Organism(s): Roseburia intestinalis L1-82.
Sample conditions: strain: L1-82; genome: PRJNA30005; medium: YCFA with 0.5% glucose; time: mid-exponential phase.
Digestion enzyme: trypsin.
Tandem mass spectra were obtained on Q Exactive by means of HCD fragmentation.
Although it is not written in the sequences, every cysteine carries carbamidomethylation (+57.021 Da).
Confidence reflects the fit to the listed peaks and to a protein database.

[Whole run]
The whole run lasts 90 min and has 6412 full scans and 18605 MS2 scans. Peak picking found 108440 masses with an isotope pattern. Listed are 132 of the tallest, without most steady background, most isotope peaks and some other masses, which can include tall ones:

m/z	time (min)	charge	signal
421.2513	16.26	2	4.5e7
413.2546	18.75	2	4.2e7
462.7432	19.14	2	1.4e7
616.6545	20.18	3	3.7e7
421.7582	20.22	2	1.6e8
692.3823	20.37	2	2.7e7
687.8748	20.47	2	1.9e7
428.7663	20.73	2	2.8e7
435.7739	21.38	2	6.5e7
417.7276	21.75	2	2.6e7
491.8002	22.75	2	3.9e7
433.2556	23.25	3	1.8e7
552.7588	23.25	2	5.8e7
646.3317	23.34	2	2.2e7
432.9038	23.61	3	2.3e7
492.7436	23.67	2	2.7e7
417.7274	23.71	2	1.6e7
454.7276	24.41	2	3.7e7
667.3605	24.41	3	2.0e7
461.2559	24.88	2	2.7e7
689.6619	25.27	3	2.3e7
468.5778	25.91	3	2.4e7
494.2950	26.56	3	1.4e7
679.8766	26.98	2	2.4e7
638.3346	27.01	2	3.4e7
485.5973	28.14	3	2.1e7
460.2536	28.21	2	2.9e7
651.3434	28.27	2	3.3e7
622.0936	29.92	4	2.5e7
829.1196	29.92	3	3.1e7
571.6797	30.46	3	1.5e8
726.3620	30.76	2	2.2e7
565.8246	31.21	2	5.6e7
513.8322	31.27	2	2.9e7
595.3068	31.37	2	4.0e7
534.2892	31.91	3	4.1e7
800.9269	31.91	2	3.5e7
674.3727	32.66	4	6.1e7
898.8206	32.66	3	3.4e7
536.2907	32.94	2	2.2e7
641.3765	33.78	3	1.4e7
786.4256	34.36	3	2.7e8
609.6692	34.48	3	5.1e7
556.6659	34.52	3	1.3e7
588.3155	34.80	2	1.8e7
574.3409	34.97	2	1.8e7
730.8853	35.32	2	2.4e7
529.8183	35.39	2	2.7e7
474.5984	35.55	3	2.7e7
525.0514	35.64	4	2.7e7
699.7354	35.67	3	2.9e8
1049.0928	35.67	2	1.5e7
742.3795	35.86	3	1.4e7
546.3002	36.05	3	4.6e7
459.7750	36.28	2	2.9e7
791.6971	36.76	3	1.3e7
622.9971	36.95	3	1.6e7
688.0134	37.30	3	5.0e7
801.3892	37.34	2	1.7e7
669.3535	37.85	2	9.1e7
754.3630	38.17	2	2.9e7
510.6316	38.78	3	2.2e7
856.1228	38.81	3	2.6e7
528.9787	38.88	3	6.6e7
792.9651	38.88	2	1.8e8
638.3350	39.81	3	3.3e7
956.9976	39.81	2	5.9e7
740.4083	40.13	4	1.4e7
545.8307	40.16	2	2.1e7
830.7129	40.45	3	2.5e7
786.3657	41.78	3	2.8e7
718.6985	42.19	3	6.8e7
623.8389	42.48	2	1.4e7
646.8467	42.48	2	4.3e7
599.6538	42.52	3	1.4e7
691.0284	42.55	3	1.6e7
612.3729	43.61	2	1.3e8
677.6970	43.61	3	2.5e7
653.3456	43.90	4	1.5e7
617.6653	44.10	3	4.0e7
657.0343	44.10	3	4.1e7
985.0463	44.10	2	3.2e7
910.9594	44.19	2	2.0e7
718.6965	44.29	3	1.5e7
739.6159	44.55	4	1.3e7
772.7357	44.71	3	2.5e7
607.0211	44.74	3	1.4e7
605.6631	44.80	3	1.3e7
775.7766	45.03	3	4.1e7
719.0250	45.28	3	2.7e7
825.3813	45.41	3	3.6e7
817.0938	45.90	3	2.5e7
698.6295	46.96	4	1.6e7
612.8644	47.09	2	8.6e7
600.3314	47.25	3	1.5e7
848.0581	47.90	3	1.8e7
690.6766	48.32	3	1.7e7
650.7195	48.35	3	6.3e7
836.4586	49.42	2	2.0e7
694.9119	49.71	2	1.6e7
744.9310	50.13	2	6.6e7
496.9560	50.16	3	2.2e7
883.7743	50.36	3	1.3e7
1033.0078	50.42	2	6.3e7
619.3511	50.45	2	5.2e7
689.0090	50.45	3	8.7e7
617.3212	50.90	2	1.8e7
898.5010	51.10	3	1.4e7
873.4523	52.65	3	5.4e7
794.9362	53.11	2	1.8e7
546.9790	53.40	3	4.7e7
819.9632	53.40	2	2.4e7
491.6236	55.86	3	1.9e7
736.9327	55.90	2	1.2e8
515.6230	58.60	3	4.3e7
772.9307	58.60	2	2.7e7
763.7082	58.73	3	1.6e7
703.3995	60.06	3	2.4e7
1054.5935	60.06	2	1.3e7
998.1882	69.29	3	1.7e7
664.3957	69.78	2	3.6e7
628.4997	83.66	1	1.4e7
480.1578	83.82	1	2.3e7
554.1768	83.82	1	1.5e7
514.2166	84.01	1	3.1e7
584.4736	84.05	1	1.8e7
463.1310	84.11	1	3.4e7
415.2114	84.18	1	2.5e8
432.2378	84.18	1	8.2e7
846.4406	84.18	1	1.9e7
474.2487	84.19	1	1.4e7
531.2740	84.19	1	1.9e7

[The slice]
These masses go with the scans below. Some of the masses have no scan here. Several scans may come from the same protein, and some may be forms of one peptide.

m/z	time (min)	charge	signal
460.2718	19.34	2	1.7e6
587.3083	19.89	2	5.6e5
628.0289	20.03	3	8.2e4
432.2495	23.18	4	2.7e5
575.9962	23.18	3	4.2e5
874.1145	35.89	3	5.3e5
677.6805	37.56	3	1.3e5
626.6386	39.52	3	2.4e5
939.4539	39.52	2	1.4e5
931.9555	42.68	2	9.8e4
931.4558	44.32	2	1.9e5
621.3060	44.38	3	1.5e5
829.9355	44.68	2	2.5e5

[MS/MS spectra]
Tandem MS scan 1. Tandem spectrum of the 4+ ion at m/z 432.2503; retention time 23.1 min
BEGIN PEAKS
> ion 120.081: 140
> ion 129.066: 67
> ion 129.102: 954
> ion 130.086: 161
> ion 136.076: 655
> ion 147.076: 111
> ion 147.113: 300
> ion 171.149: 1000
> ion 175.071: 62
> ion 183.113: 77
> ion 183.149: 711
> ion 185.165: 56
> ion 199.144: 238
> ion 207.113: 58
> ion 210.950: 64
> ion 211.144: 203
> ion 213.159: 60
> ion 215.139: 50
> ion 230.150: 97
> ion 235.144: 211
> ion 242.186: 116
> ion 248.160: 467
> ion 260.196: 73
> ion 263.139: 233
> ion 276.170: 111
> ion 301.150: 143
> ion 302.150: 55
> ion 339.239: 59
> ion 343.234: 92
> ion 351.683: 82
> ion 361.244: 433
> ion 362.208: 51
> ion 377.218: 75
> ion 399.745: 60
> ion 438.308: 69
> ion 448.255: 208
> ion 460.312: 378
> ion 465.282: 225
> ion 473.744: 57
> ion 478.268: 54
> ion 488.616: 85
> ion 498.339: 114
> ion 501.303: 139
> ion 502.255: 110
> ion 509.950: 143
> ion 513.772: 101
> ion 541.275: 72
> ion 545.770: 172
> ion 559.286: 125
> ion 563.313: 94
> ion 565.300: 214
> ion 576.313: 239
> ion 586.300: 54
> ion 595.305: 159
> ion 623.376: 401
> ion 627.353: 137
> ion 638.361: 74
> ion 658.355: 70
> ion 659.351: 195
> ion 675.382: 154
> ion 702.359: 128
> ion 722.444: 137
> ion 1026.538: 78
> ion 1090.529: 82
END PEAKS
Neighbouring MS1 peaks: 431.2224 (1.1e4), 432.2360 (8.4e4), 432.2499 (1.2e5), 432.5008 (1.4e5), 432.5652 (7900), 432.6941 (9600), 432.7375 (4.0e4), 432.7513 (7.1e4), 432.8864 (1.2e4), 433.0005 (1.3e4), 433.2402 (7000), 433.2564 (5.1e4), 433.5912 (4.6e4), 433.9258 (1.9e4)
Rank 1: VVPLKVSGPFHSAM(ox)LK [very high]
Fragment ions: [(171.15, "a(2)"), (129.10, "y(1)-18"), (147.11, "y(1)"), (199.14, "b(2)"), (565.30, "y(5)"), (659.35, "y(12)(2+)"), (545.77, "y(10)(2+)"), (130.09, "y(1)-17"), (595.31, "y(11)(2+)"), (509.95, "y(14)(3+)"), (120.08, "immonium F"), (501.30, "y(5)-64"), (627.35, "y(12)-64(2+)"), (702.36, "y(6)"), (242.19, "y(2)-18"), (502.26, "y(9)(2+)"), (513.77, "y(10)-64(2+)"), (343.23, "y(3)-64"), (1090.53, "y(10)"), (351.68, "y(6)(2+)"), (1026.54, "y(10)-64"), (638.36, "y(6)-64"), (260.20, "y(2)"), (438.31, "int VPLK"), (339.24, "int PLK"), (473.74, "y(8)(2+)"), (302.15, "int GPF"), (586.30, "y(11)-18(2+)"), (478.27, "y(4)")]

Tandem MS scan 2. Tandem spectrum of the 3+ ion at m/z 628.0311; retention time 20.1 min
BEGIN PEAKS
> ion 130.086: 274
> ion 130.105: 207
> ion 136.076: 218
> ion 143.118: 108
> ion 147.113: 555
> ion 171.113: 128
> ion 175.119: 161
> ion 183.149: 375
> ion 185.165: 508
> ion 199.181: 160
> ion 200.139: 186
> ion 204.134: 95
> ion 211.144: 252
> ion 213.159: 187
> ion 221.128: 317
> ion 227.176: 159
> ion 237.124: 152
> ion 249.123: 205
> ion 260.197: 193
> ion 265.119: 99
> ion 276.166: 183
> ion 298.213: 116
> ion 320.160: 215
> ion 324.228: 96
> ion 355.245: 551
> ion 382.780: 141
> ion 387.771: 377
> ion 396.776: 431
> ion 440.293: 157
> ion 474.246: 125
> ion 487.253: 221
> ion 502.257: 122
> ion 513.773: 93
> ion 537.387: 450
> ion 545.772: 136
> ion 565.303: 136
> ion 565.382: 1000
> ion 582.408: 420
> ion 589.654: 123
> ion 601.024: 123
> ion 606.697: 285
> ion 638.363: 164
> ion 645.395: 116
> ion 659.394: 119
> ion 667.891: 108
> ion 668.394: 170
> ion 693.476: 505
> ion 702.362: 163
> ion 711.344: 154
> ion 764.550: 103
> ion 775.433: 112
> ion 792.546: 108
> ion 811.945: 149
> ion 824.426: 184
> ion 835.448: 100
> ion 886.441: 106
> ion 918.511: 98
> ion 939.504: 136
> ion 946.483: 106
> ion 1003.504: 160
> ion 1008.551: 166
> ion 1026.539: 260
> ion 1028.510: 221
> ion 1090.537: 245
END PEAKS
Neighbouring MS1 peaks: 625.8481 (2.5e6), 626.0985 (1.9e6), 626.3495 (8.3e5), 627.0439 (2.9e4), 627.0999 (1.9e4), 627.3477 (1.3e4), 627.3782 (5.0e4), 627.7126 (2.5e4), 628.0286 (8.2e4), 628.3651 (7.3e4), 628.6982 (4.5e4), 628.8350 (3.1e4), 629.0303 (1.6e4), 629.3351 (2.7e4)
Compared with scan 1, this peptide measures about 156.10 Da heavier. Shared peaks include that scan's y(1), y(2), y(5), y(6), y(9)(2+), y(10) and y(10)(2+). Moved by the same mass: that scan's b(2) to 355.25 (b(3) here).
Rank 1: RVVPLKVSGPFHSAM(ox)LK [very high]
Fragment ions: [(565.38, "b(5)"), (147.11, "y(1)"), (355.25, "b(3)"), (693.48, "b(6)"), (537.39, "a(5)"), (396.78, "b(7)(2+)"), (387.77, "b(7)-18(2+)"), (606.70, "prec-64(3+)"), (130.09, "y(1)-17"), (1026.54, "y(10)-64"), (1090.54, "y(10)"), (260.20, "y(2)"), (638.36, "y(6)-64"), (702.36, "y(6)"), (1003.50, "y(9)"), (440.29, "b(8)(2+)"), (811.95, "b(15)(2+)"), (545.77, "y(10)(2+)"), (939.50, "y(9)-64"), (565.30, "y(5)"), (502.26, "y(9)(2+)"), (659.39, "b(12)(2+)"), (792.55, "b(7)"), (946.48, "y(8)"), (764.55, "a(7)"), (513.77, "y(10)-64(2+)")]

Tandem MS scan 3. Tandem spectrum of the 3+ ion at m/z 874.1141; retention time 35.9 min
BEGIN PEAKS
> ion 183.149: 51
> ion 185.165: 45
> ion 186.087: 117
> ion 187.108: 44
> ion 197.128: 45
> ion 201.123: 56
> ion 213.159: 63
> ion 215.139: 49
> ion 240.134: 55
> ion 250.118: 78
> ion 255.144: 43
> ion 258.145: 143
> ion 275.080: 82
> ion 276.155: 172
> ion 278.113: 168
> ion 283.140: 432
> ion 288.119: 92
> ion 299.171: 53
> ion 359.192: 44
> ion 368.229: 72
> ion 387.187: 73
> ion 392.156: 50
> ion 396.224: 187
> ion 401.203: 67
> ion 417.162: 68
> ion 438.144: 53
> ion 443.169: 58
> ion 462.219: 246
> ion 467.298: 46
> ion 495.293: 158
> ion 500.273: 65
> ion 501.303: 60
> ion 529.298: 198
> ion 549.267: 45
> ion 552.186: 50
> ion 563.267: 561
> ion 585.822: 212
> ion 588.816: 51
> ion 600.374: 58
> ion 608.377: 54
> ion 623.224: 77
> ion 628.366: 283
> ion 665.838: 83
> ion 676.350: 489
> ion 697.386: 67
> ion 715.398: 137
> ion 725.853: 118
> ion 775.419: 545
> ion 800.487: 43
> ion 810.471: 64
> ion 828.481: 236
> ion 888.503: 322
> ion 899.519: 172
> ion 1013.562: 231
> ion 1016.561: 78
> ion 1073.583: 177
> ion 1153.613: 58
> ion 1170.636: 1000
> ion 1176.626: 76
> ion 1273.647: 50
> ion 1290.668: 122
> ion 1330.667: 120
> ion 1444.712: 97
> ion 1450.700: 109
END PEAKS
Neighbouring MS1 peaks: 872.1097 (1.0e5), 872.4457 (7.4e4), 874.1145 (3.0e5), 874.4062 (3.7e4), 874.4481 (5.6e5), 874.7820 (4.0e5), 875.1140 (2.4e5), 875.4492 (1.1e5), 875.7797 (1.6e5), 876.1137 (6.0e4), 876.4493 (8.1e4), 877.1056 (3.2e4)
Rank 1: KTEGIVSIANYNCPGQIVITGEEK [very high]
Fragment ions: [(1170.64, "y(11)"), (563.27, "y(5)"), (775.42, "y(7)"), (676.35, "y(6)"), (283.14, "int PGQ"), (888.50, "y(8)"), (628.37, "b(6)"), (462.22, "y(4)"), (828.48, "b(8)"), (1013.56, "b(10)"), (585.82, "y(11)(2+)"), (529.30, "b(5)"), (396.22, "int PGQI"), (1073.58, "y(10)"), (276.16, "y(2)"), (899.52, "b(9)"), (278.11, "int NY"), (495.29, "int PGQIV"), (258.15, "y(2)-18"), (715.40, "b(7)"), (1290.67, "b(12)"), (1330.67, "y(12)"), (725.85, "b(13)(2+)"), (186.09, "int AN"), (1450.70, "b(13)"), (1444.71, "y(13)"), (288.12, "int TEG"), (665.84, "y(12)(2+)"), (275.08, "int NC"), (250.12, "int NY-28"), (1016.56, "y(9)"), (1176.63, "b(11)"), (387.19, "y(3)-18"), (417.16, "int TGEE"), (401.20, "int TEGI"), (697.39, "b(7)-18"), (500.27, "y(9)-17(2+)"), (810.47, "b(8)-18"), (213.16, "int IV"), (501.30, "a(5)"), (443.17, "int CPGQ"), (600.37, "a(6)"), (1153.61, "y(11)-17"), (201.12, "int SI"), (608.38, "int PGQIVI"), (438.14, "int YNC"), (299.17, "int IAN"), (588.82, "b(11)(2+)"), (1273.65, "b(12)-17"), (552.19, "int NYNC"), (392.16, "int NYN"), (215.14, "int IT"), (185.17, "int IV-28"), (197.13, "int IT-18"), (187.11, "int VS"), (359.19, "b(3)"), (800.49, "a(8)")]

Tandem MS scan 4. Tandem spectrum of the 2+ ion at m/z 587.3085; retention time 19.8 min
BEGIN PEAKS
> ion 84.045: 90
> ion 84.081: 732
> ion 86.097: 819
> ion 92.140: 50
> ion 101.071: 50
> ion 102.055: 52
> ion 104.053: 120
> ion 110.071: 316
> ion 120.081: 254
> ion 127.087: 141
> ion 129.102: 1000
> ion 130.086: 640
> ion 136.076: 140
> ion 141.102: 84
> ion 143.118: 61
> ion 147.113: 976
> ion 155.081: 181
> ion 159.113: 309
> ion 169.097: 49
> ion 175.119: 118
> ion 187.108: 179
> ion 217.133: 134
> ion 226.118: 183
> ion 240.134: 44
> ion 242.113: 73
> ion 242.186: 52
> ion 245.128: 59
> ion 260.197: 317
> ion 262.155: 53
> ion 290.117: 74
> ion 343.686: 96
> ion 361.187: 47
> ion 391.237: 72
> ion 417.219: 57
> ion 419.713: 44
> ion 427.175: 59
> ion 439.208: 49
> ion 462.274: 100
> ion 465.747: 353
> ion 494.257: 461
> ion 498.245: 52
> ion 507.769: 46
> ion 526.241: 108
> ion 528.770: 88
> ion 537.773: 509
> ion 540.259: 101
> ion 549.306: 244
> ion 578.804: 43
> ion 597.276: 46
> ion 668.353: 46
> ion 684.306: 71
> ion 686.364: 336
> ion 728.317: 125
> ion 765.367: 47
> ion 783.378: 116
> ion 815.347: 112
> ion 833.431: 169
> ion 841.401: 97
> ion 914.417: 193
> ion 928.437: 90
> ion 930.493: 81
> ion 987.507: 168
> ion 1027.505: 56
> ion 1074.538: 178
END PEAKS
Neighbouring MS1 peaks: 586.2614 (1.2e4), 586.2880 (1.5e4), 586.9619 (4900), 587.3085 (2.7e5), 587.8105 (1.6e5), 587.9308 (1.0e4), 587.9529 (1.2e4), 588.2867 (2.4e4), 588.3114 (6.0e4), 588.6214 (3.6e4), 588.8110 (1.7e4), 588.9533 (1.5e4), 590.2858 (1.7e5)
Rank 1: VSGPFHSAMLK [very high]
Fragment ions: [(129.10, "y(1)-18"), (147.11, "y(1)"), (86.10, "immonium L/I"), (84.08, "immonium K-17"), (130.09, "y(1)-17"), (537.77, "y(10)(2+)"), (494.26, "y(9)(2+)"), (465.75, "y(8)(2+)"), (686.36, "y(6)"), (260.20, "y(2)"), (110.07, "immonium H"), (159.11, "a(2)"), (120.08, "immonium F"), (549.31, "y(5)"), (914.42, "b(9)"), (226.12, "b(3)-18"), (155.08, "int GP"), (187.11, "b(2)"), (1074.54, "y(10)"), (833.43, "y(7)"), (987.51, "y(9)"), (127.09, "int GP-28"), (217.13, "int PF-28"), (104.05, "immonium M"), (783.38, "b(8)"), (540.26, "int PFHSA"), (462.27, "y(4)"), (343.69, "y(6)(2+)"), (528.77, "y(10)-18(2+)"), (930.49, "y(8)"), (290.12, "int SAM"), (242.11, "int SGP"), (391.24, "y(3)"), (245.13, "int PF"), (427.18, "int HSAM"), (417.22, "y(7)(2+)"), (1027.51, "b(10)"), (242.19, "y(2)-18"), (439.21, "int GPFH"), (169.10, "b(2)-18"), (765.37, "b(8)-18"), (668.35, "y(6)-18")]

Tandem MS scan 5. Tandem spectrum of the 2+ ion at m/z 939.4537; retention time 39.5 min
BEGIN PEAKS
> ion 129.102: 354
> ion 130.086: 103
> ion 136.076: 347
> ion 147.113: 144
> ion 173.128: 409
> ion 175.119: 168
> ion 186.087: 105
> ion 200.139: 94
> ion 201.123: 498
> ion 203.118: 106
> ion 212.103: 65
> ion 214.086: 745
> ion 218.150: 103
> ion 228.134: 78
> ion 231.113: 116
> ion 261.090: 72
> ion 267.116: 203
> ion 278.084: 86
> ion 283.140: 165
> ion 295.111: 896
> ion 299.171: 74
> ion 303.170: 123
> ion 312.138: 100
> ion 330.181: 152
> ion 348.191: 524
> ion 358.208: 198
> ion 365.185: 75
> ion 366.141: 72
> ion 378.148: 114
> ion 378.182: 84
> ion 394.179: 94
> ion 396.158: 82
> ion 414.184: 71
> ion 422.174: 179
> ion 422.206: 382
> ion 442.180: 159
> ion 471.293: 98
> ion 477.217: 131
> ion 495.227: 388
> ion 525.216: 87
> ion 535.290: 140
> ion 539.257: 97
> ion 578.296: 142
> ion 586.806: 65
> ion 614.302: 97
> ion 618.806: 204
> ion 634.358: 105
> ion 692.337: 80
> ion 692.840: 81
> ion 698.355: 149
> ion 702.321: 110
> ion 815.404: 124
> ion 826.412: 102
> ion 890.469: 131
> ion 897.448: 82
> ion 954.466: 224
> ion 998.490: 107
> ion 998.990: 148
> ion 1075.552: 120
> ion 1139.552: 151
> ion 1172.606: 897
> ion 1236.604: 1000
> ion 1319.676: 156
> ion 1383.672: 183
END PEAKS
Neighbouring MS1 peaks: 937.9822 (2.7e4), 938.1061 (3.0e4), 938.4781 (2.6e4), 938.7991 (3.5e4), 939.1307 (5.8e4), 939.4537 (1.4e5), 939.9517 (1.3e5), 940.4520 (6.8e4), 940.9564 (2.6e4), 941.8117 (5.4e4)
Rank 1: TVFM(ox)FPGQGAQYIGM(ox)AK [very high]
Fragment ions: [(1236.60, "y(12)"), (1172.61, "y(12)-64"), (295.11, "int FM(ox)"), (348.19, "b(3)"), (201.12, "b(2)"), (173.13, "a(2)"), (495.23, "b(4)"), (422.21, "y(4)"), (129.10, "y(1)-18"), (136.08, "immonium Y"), (954.47, "y(9)"), (618.81, "y(12)(2+)"), (267.12, "int FM(ox)-28"), (358.21, "y(4)-64"), (1383.67, "y(13)"), (283.14, "int PGQ"), (442.18, "int FM(ox)F"), (1319.68, "y(13)-64"), (330.18, "b(3)-18"), (1139.55, "y(11)"), (698.36, "y(6)"), (147.11, "y(1)"), (578.30, "b(5)-64"), (535.29, "y(5)"), (477.22, "b(4)-18"), (890.47, "y(9)-64"), (1075.55, "y(11)-64"), (634.36, "y(6)-64"), (186.09, "int GQ"), (130.09, "y(1)-17"), (218.15, "y(2)"), (826.41, "y(7)"), (471.29, "y(5)-64"), (539.26, "int PGQGAQ"), (200.14, "y(2)-18"), (394.18, "int VFM(ox)"), (897.45, "y(8)"), (692.84, "y(13)(2+) isotope"), (692.34, "y(13)(2+)"), (365.19, "y(3)"), (586.81, "y(12)-64(2+)")]

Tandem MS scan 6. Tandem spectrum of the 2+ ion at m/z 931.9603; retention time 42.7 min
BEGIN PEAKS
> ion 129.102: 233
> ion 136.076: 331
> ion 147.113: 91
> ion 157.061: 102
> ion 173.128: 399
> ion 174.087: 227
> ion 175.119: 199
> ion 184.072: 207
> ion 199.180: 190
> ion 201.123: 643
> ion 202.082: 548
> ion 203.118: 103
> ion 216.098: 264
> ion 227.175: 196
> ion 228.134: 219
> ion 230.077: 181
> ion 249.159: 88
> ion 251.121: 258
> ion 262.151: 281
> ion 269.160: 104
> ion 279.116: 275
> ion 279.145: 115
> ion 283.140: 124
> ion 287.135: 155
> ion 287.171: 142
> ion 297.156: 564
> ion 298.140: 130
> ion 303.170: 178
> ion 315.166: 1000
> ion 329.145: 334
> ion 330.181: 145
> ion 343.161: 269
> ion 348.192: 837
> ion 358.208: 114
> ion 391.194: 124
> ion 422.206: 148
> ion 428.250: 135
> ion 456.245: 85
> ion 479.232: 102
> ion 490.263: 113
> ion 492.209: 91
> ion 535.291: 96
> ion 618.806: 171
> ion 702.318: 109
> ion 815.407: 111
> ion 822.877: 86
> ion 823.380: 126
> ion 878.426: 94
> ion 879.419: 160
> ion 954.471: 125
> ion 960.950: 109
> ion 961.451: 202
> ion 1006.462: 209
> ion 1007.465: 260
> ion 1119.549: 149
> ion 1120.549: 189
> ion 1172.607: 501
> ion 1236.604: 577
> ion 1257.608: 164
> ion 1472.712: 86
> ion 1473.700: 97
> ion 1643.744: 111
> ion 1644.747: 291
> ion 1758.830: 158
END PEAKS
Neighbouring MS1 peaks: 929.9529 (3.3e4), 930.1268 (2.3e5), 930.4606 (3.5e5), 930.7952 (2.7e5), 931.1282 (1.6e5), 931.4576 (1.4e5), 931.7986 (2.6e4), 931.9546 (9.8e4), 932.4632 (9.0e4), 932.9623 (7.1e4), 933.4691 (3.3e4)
Rank 1: TVFMFPGQGAQYIGM(ox)AK selected as M+1 [very high]
Fragment ions: [(348.19, "b(3)"), (201.12, "b(2)"), (1236.60, "y(12)"), (1172.61, "y(12)-64"), (173.13, "a(2)"), (136.08, "immonium Y"), (1644.75, "b(15)"), (129.10, "y(1)-18"), (618.81, "y(12)(2+)"), (422.21, "y(4)"), (330.18, "b(3)-18"), (823.38, "y(15)-17(2+) isotope"), (954.47, "y(9)"), (283.14, "int PGQ"), (358.21, "y(4)-64"), (479.23, "b(4)"), (535.29, "y(5)"), (147.11, "y(1)"), (822.88, "y(15)-17(2+)")]

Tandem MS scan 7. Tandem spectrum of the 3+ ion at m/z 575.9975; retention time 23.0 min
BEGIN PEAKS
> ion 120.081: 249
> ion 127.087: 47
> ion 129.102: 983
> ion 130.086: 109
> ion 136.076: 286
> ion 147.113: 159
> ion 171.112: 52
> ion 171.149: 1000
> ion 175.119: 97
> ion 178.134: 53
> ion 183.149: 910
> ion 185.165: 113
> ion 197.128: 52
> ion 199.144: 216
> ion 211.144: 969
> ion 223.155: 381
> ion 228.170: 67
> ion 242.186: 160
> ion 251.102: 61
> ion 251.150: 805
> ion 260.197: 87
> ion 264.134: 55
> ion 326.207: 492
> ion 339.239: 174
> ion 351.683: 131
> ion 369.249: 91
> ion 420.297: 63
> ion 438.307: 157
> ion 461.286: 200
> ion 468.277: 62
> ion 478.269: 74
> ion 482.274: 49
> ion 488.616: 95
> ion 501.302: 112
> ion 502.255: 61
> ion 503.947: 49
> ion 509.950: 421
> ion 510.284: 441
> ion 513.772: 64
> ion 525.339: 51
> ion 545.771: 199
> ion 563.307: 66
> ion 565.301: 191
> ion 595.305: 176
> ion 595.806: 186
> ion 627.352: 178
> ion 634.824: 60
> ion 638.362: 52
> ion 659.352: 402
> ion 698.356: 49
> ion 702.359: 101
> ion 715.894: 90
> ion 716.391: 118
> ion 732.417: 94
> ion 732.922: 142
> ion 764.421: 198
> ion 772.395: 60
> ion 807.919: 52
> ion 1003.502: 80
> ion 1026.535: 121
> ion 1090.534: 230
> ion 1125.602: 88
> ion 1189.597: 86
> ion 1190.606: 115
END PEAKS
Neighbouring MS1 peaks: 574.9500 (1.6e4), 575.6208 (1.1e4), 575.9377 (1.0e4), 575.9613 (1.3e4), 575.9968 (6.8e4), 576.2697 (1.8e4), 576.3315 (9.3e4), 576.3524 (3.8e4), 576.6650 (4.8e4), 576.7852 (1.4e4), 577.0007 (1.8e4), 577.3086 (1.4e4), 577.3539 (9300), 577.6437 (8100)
Same neutral mass as scan 1, at another charge and at about the same time. Recurring here: that scan's y(6), y(6)(2+), y(9)(2+), y(10), y(10)(2+), y(11)(2+), y(12)(2+) and y(14)(3+).
Rank 1: VVPLKVSGPFHSAM(ox)LK [very high]
Fragment ions: [(171.15, "a(2)"), (129.10, "y(1)-18"), (510.28, "y(14)(3+) isotope"), (509.95, "y(14)(3+)"), (659.35, "y(12)(2+)"), (120.08, "immonium F"), (1090.53, "y(10)"), (199.14, "b(2)"), (545.77, "y(10)(2+)"), (764.42, "y(14)(2+)"), (565.30, "y(5)"), (595.81, "y(11)(2+) isotope"), (627.35, "y(12)-64(2+)"), (595.31, "y(11)(2+)"), (339.24, "int PLK"), (242.19, "y(2)-18"), (147.11, "y(1)"), (438.31, "int VPLK"), (732.92, "y(14)-64(2+) isotope"), (351.68, "y(6)(2+)"), (1026.54, "y(10)-64"), (716.39, "y(13)(2+) isotope"), (1190.61, "y(11) isotope"), (501.30, "y(5)-64"), (130.09, "y(1)-17"), (702.36, "y(6)"), (732.42, "y(14)-64(2+)"), (715.89, "y(13)(2+)"), (1125.60, "y(11)-64"), (260.20, "y(2)"), (1189.60, "y(11)"), (1003.50, "y(9)"), (478.27, "y(4)"), (563.31, "y(11)-64(2+)"), (513.77, "y(10)-64(2+)"), (502.26, "y(9)(2+)"), (638.36, "y(6)-64"), (525.34, "int PLKVS")]

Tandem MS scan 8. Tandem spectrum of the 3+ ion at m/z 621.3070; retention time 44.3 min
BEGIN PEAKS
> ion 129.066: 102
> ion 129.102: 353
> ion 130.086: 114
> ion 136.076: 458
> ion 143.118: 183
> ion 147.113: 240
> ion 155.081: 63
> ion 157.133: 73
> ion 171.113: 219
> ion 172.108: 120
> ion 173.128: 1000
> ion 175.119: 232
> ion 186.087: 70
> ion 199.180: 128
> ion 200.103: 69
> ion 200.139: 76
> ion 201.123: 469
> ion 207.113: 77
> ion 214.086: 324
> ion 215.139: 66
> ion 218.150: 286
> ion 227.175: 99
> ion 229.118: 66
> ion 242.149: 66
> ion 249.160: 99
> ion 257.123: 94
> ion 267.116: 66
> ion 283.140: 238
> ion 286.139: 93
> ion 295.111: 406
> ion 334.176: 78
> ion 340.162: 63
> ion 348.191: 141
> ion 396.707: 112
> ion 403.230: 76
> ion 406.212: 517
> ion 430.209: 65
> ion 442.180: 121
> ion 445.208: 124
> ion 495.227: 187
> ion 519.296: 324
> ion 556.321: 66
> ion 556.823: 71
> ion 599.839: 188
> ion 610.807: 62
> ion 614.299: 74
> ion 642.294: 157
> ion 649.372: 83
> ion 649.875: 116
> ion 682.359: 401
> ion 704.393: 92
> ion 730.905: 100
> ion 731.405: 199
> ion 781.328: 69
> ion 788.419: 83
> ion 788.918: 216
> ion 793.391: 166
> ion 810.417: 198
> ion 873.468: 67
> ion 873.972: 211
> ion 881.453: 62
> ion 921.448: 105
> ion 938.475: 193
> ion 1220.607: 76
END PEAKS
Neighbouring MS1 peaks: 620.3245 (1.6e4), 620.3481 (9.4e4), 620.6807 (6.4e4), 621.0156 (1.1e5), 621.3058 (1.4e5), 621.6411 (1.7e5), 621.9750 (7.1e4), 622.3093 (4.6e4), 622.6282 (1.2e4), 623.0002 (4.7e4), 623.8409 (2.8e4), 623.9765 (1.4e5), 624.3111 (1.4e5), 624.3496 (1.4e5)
Against scan 5, the neutral mass is about 15.99 Da lighter. Recurring here: that scan's b(2), b(3), b(4), y(1) and y(2). Moved by the same mass: that scan's y(4) to 406.21, y(5) to 519.30, y(6) to 682.36, y(7) to 810.42, y(8) to 881.45.
Rank 1: TVFM(ox)FPGQGAQYIGMAK [very high]
Fragment ions: [(173.13, "a(2)"), (406.21, "y(4)"), (201.12, "b(2)"), (136.08, "immonium Y"), (295.11, "int FM(ox)"), (682.36, "y(6)"), (129.10, "y(1)-18"), (519.30, "y(5)"), (218.15, "y(2)"), (147.11, "y(1)"), (283.14, "int PGQ"), (171.11, "int IG"), (810.42, "y(7)"), (938.48, "y(9)"), (495.23, "b(4)"), (143.12, "int IG-28"), (793.39, "y(7)-17"), (642.29, "b(5)"), (348.19, "b(3)"), (442.18, "int FM(ox)F"), (172.11, "int AQ-28"), (130.09, "y(1)-17"), (921.45, "y(9)-17"), (129.07, "int GA"), (257.12, "int QGA"), (334.18, "int YIG"), (200.14, "y(2)-18"), (1220.61, "y(12)"), (614.30, "a(5)"), (186.09, "int GQ"), (200.10, "int AQ"), (267.12, "int FM(ox)-28"), (430.21, "int FPGQ"), (155.08, "int PG"), (340.16, "int PGQG"), (881.45, "y(8)"), (610.81, "y(12)(2+)")]

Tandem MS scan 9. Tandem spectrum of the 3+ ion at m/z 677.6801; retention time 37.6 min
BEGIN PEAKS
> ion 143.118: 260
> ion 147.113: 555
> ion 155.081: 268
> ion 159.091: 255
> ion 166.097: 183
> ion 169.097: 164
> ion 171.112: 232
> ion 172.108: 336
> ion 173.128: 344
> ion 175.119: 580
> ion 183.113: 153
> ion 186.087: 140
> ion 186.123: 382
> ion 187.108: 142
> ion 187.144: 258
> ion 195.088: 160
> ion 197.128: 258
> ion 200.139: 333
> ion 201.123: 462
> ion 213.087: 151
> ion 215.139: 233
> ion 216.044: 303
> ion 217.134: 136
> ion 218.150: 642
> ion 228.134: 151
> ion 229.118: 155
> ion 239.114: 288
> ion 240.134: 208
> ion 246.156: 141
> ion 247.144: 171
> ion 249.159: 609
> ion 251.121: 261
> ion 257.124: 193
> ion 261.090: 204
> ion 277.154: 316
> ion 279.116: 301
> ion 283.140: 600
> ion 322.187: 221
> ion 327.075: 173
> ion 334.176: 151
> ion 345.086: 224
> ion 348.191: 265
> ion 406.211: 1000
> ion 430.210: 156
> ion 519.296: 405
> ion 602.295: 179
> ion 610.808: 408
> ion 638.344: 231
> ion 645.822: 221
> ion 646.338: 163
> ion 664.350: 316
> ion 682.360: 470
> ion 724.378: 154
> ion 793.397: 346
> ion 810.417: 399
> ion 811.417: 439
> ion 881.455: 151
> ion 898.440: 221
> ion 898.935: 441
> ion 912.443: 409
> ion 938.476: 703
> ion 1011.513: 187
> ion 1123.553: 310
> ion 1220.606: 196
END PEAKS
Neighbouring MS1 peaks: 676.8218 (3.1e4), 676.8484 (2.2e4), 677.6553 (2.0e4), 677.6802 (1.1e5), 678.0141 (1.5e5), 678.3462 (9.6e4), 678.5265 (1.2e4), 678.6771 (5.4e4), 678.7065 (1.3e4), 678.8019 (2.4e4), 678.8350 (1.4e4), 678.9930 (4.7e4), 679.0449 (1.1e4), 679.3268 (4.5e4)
Compared with scan 8, this peptide measures about 169.12 Da heavier. The peaks in common include that scan's y(4), y(5), y(6), y(7), y(8), y(9), y(12) and y(12)(2+). Moved by the same mass: that scan's b(4) to 664.35 (b(6) here), b(5) to 811.42 (b(7) here).
Rank 1: GKTVFMFPGQGAQYIGMAK [very high]
Fragment ions: [(406.21, "y(4)"), (938.48, "y(9)"), (218.15, "y(2)"), (249.16, "int YI-28"), (283.14, "int PGQ"), (147.11, "y(1)"), (682.36, "y(6)"), (201.12, "y(2)-17"), (898.94, "b(17)-17(2+)"), (811.42, "b(7)"), (610.81, "y(12)(2+)"), (519.30, "y(5)"), (810.42, "y(7)"), (186.12, "b(2)"), (200.14, "y(2)-18"), (277.15, "int YI"), (664.35, "b(6)"), (1123.55, "y(11)"), (279.12, "int FM"), (155.08, "int PG"), (348.19, "int TVF"), (251.12, "int FM-28"), (143.12, "int IG-28"), (171.11, "int IG"), (898.44, "b(17)-18(2+)"), (1220.61, "y(12)"), (257.12, "int QGA"), (247.14, "int VF"), (169.10, "b(2)-17"), (646.34, "b(6)-18"), (430.21, "int FPGQ"), (334.18, "int YIG"), (881.46, "y(8)"), (186.09, "int GQ")]

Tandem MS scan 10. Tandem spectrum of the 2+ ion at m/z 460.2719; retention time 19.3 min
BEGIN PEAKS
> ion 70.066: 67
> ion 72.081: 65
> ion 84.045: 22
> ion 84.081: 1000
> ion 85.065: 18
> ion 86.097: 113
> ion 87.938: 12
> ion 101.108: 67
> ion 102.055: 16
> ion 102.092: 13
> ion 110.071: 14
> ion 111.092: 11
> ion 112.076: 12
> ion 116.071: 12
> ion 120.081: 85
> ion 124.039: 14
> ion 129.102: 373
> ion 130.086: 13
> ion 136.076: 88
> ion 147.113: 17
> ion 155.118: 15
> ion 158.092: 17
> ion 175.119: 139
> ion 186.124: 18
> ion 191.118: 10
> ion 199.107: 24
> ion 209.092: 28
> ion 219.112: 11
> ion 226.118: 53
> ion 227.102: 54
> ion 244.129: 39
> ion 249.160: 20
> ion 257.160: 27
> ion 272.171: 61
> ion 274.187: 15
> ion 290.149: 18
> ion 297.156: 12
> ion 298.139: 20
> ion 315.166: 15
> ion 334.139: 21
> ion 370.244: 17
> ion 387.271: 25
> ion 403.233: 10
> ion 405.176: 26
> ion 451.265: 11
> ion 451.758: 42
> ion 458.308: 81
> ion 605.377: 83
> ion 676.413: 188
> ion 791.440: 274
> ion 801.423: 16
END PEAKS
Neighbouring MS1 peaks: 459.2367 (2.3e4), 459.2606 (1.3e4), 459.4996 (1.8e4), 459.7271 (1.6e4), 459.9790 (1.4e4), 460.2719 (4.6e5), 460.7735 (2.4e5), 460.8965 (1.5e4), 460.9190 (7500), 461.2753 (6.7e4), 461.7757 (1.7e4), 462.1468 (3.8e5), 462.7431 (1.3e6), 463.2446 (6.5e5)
Rank 1: KDAFALVR [very high]
Fragment ions: [(84.08, "immonium K-17"), (791.44, "y(7)"), (676.41, "y(6)"), (175.12, "y(1)"), (86.10, "immonium L/I"), (120.08, "immonium F"), (605.38, "y(5)"), (458.31, "y(4)"), (101.11, "a(1)"), (72.08, "immonium V"), (227.10, "b(2)-17"), (226.12, "b(2)-18"), (451.76, "prec-17(2+)"), (244.13, "b(2)"), (257.16, "y(2)-17"), (405.18, "int DAFA"), (387.27, "y(3)"), (334.14, "int DAF"), (298.14, "b(3)-17"), (290.15, "int AFA"), (158.09, "y(1)-17"), (370.24, "y(3)-17"), (315.17, "b(3)"), (274.19, "y(2)"), (297.16, "b(3)-18"), (219.11, "int AF"), (451.27, "prec-18(2+)"), (191.12, "int AF-28"), (403.23, "int AFAL")]

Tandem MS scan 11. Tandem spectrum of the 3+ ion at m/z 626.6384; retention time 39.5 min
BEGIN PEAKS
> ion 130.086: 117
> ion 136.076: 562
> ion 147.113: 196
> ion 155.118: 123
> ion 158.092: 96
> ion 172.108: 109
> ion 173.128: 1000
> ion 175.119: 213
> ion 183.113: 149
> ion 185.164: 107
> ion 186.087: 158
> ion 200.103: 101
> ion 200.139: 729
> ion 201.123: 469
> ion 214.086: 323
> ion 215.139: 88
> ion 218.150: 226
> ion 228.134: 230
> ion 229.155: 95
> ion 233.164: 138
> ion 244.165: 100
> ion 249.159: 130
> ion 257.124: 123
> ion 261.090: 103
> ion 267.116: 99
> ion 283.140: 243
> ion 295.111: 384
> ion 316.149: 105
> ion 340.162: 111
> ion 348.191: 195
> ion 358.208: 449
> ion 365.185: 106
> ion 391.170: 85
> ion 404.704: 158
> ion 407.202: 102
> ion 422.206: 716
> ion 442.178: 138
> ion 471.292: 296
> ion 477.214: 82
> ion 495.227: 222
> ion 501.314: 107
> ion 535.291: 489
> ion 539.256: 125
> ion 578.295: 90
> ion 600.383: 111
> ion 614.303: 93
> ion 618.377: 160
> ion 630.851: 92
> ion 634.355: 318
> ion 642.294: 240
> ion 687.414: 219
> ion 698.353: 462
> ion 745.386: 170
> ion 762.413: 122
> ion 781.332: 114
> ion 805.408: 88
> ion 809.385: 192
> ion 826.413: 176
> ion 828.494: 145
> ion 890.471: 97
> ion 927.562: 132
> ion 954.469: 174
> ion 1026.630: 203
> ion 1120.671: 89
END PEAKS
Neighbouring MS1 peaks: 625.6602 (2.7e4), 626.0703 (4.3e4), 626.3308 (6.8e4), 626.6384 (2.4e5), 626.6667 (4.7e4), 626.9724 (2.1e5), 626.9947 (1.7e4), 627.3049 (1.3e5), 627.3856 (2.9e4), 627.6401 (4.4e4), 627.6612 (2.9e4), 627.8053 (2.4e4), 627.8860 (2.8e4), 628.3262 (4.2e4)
The same neutral mass as scan 5, at another charge and at about the same time. Recurring here: scan 5's y(1), y(2), y(3), y(4), y(5), y(6), y(7) and y(9).
Rank 1: TVFM(ox)FPGQGAQYIGM(ox)AK [very high]
Fragment ions: [(173.13, "a(2)"), (200.14, "y(2)-18"), (422.21, "y(4)"), (136.08, "immonium Y"), (535.29, "y(5)"), (201.12, "b(2)"), (698.35, "y(6)"), (358.21, "y(4)-64"), (295.11, "int FM(ox)"), (634.36, "y(6)-64"), (471.29, "y(5)-64"), (283.14, "int PGQ"), (642.29, "b(5)"), (218.15, "y(2)"), (495.23, "b(4)"), (147.11, "y(1)"), (348.19, "b(3)"), (809.39, "y(7)-17"), (826.41, "y(7)"), (954.47, "y(9)"), (186.09, "int GQ"), (183.11, "b(2)-18"), (442.18, "int FM(ox)F"), (539.26, "int PGQGAQ"), (257.12, "int QGA"), (762.41, "y(7)-64"), (130.09, "y(1)-17"), (340.16, "int PGQG"), (172.11, "int AQ-28"), (365.19, "y(3)"), (200.10, "int AQ"), (267.12, "int FM(ox)-28"), (890.47, "y(9)-64"), (158.09, "int GQ-28"), (614.30, "a(5)"), (578.30, "b(5)-64"), (477.21, "b(4)-18")]

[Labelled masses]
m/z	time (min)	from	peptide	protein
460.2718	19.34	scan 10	KDAFALVR	fabD
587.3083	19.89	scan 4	VSGPFHSAMLK	fabD
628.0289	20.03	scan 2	RVVPLKVSGPFHSAM(ox)LK	fabD
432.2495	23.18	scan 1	VVPLKVSGPFHSAM(ox)LK	fabD
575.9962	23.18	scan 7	VVPLKVSGPFHSAM(ox)LK	fabD
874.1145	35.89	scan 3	KTEGIVSIANYNCPGQIVITGEEK	fabD
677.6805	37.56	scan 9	GKTVFMFPGQGAQYIGMAK	fabD
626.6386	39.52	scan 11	TVFM(ox)FPGQGAQYIGM(ox)AK	fabD
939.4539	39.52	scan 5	TVFM(ox)FPGQGAQYIGM(ox)AK	fabD
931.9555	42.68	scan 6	TVFMFPGQGAQYIGM(ox)AK selected as M+1	fabD
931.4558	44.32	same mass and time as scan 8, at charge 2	TVFM(ox)FPGQGAQYIGMAK	fabD
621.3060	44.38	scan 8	TVFM(ox)FPGQGAQYIGMAK	fabD
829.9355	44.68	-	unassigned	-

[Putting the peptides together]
- Scans 1, 2, 3, 4, 5, 6, 7, 8, 9, 10 and 11: 7 peptides of Malonyl CoA-acyl carrier protein transacylase (fabD, A0AAQ2U903). These scans cover residues 31-49, 135-142, 175-198 and 214-230 of its 337 residues.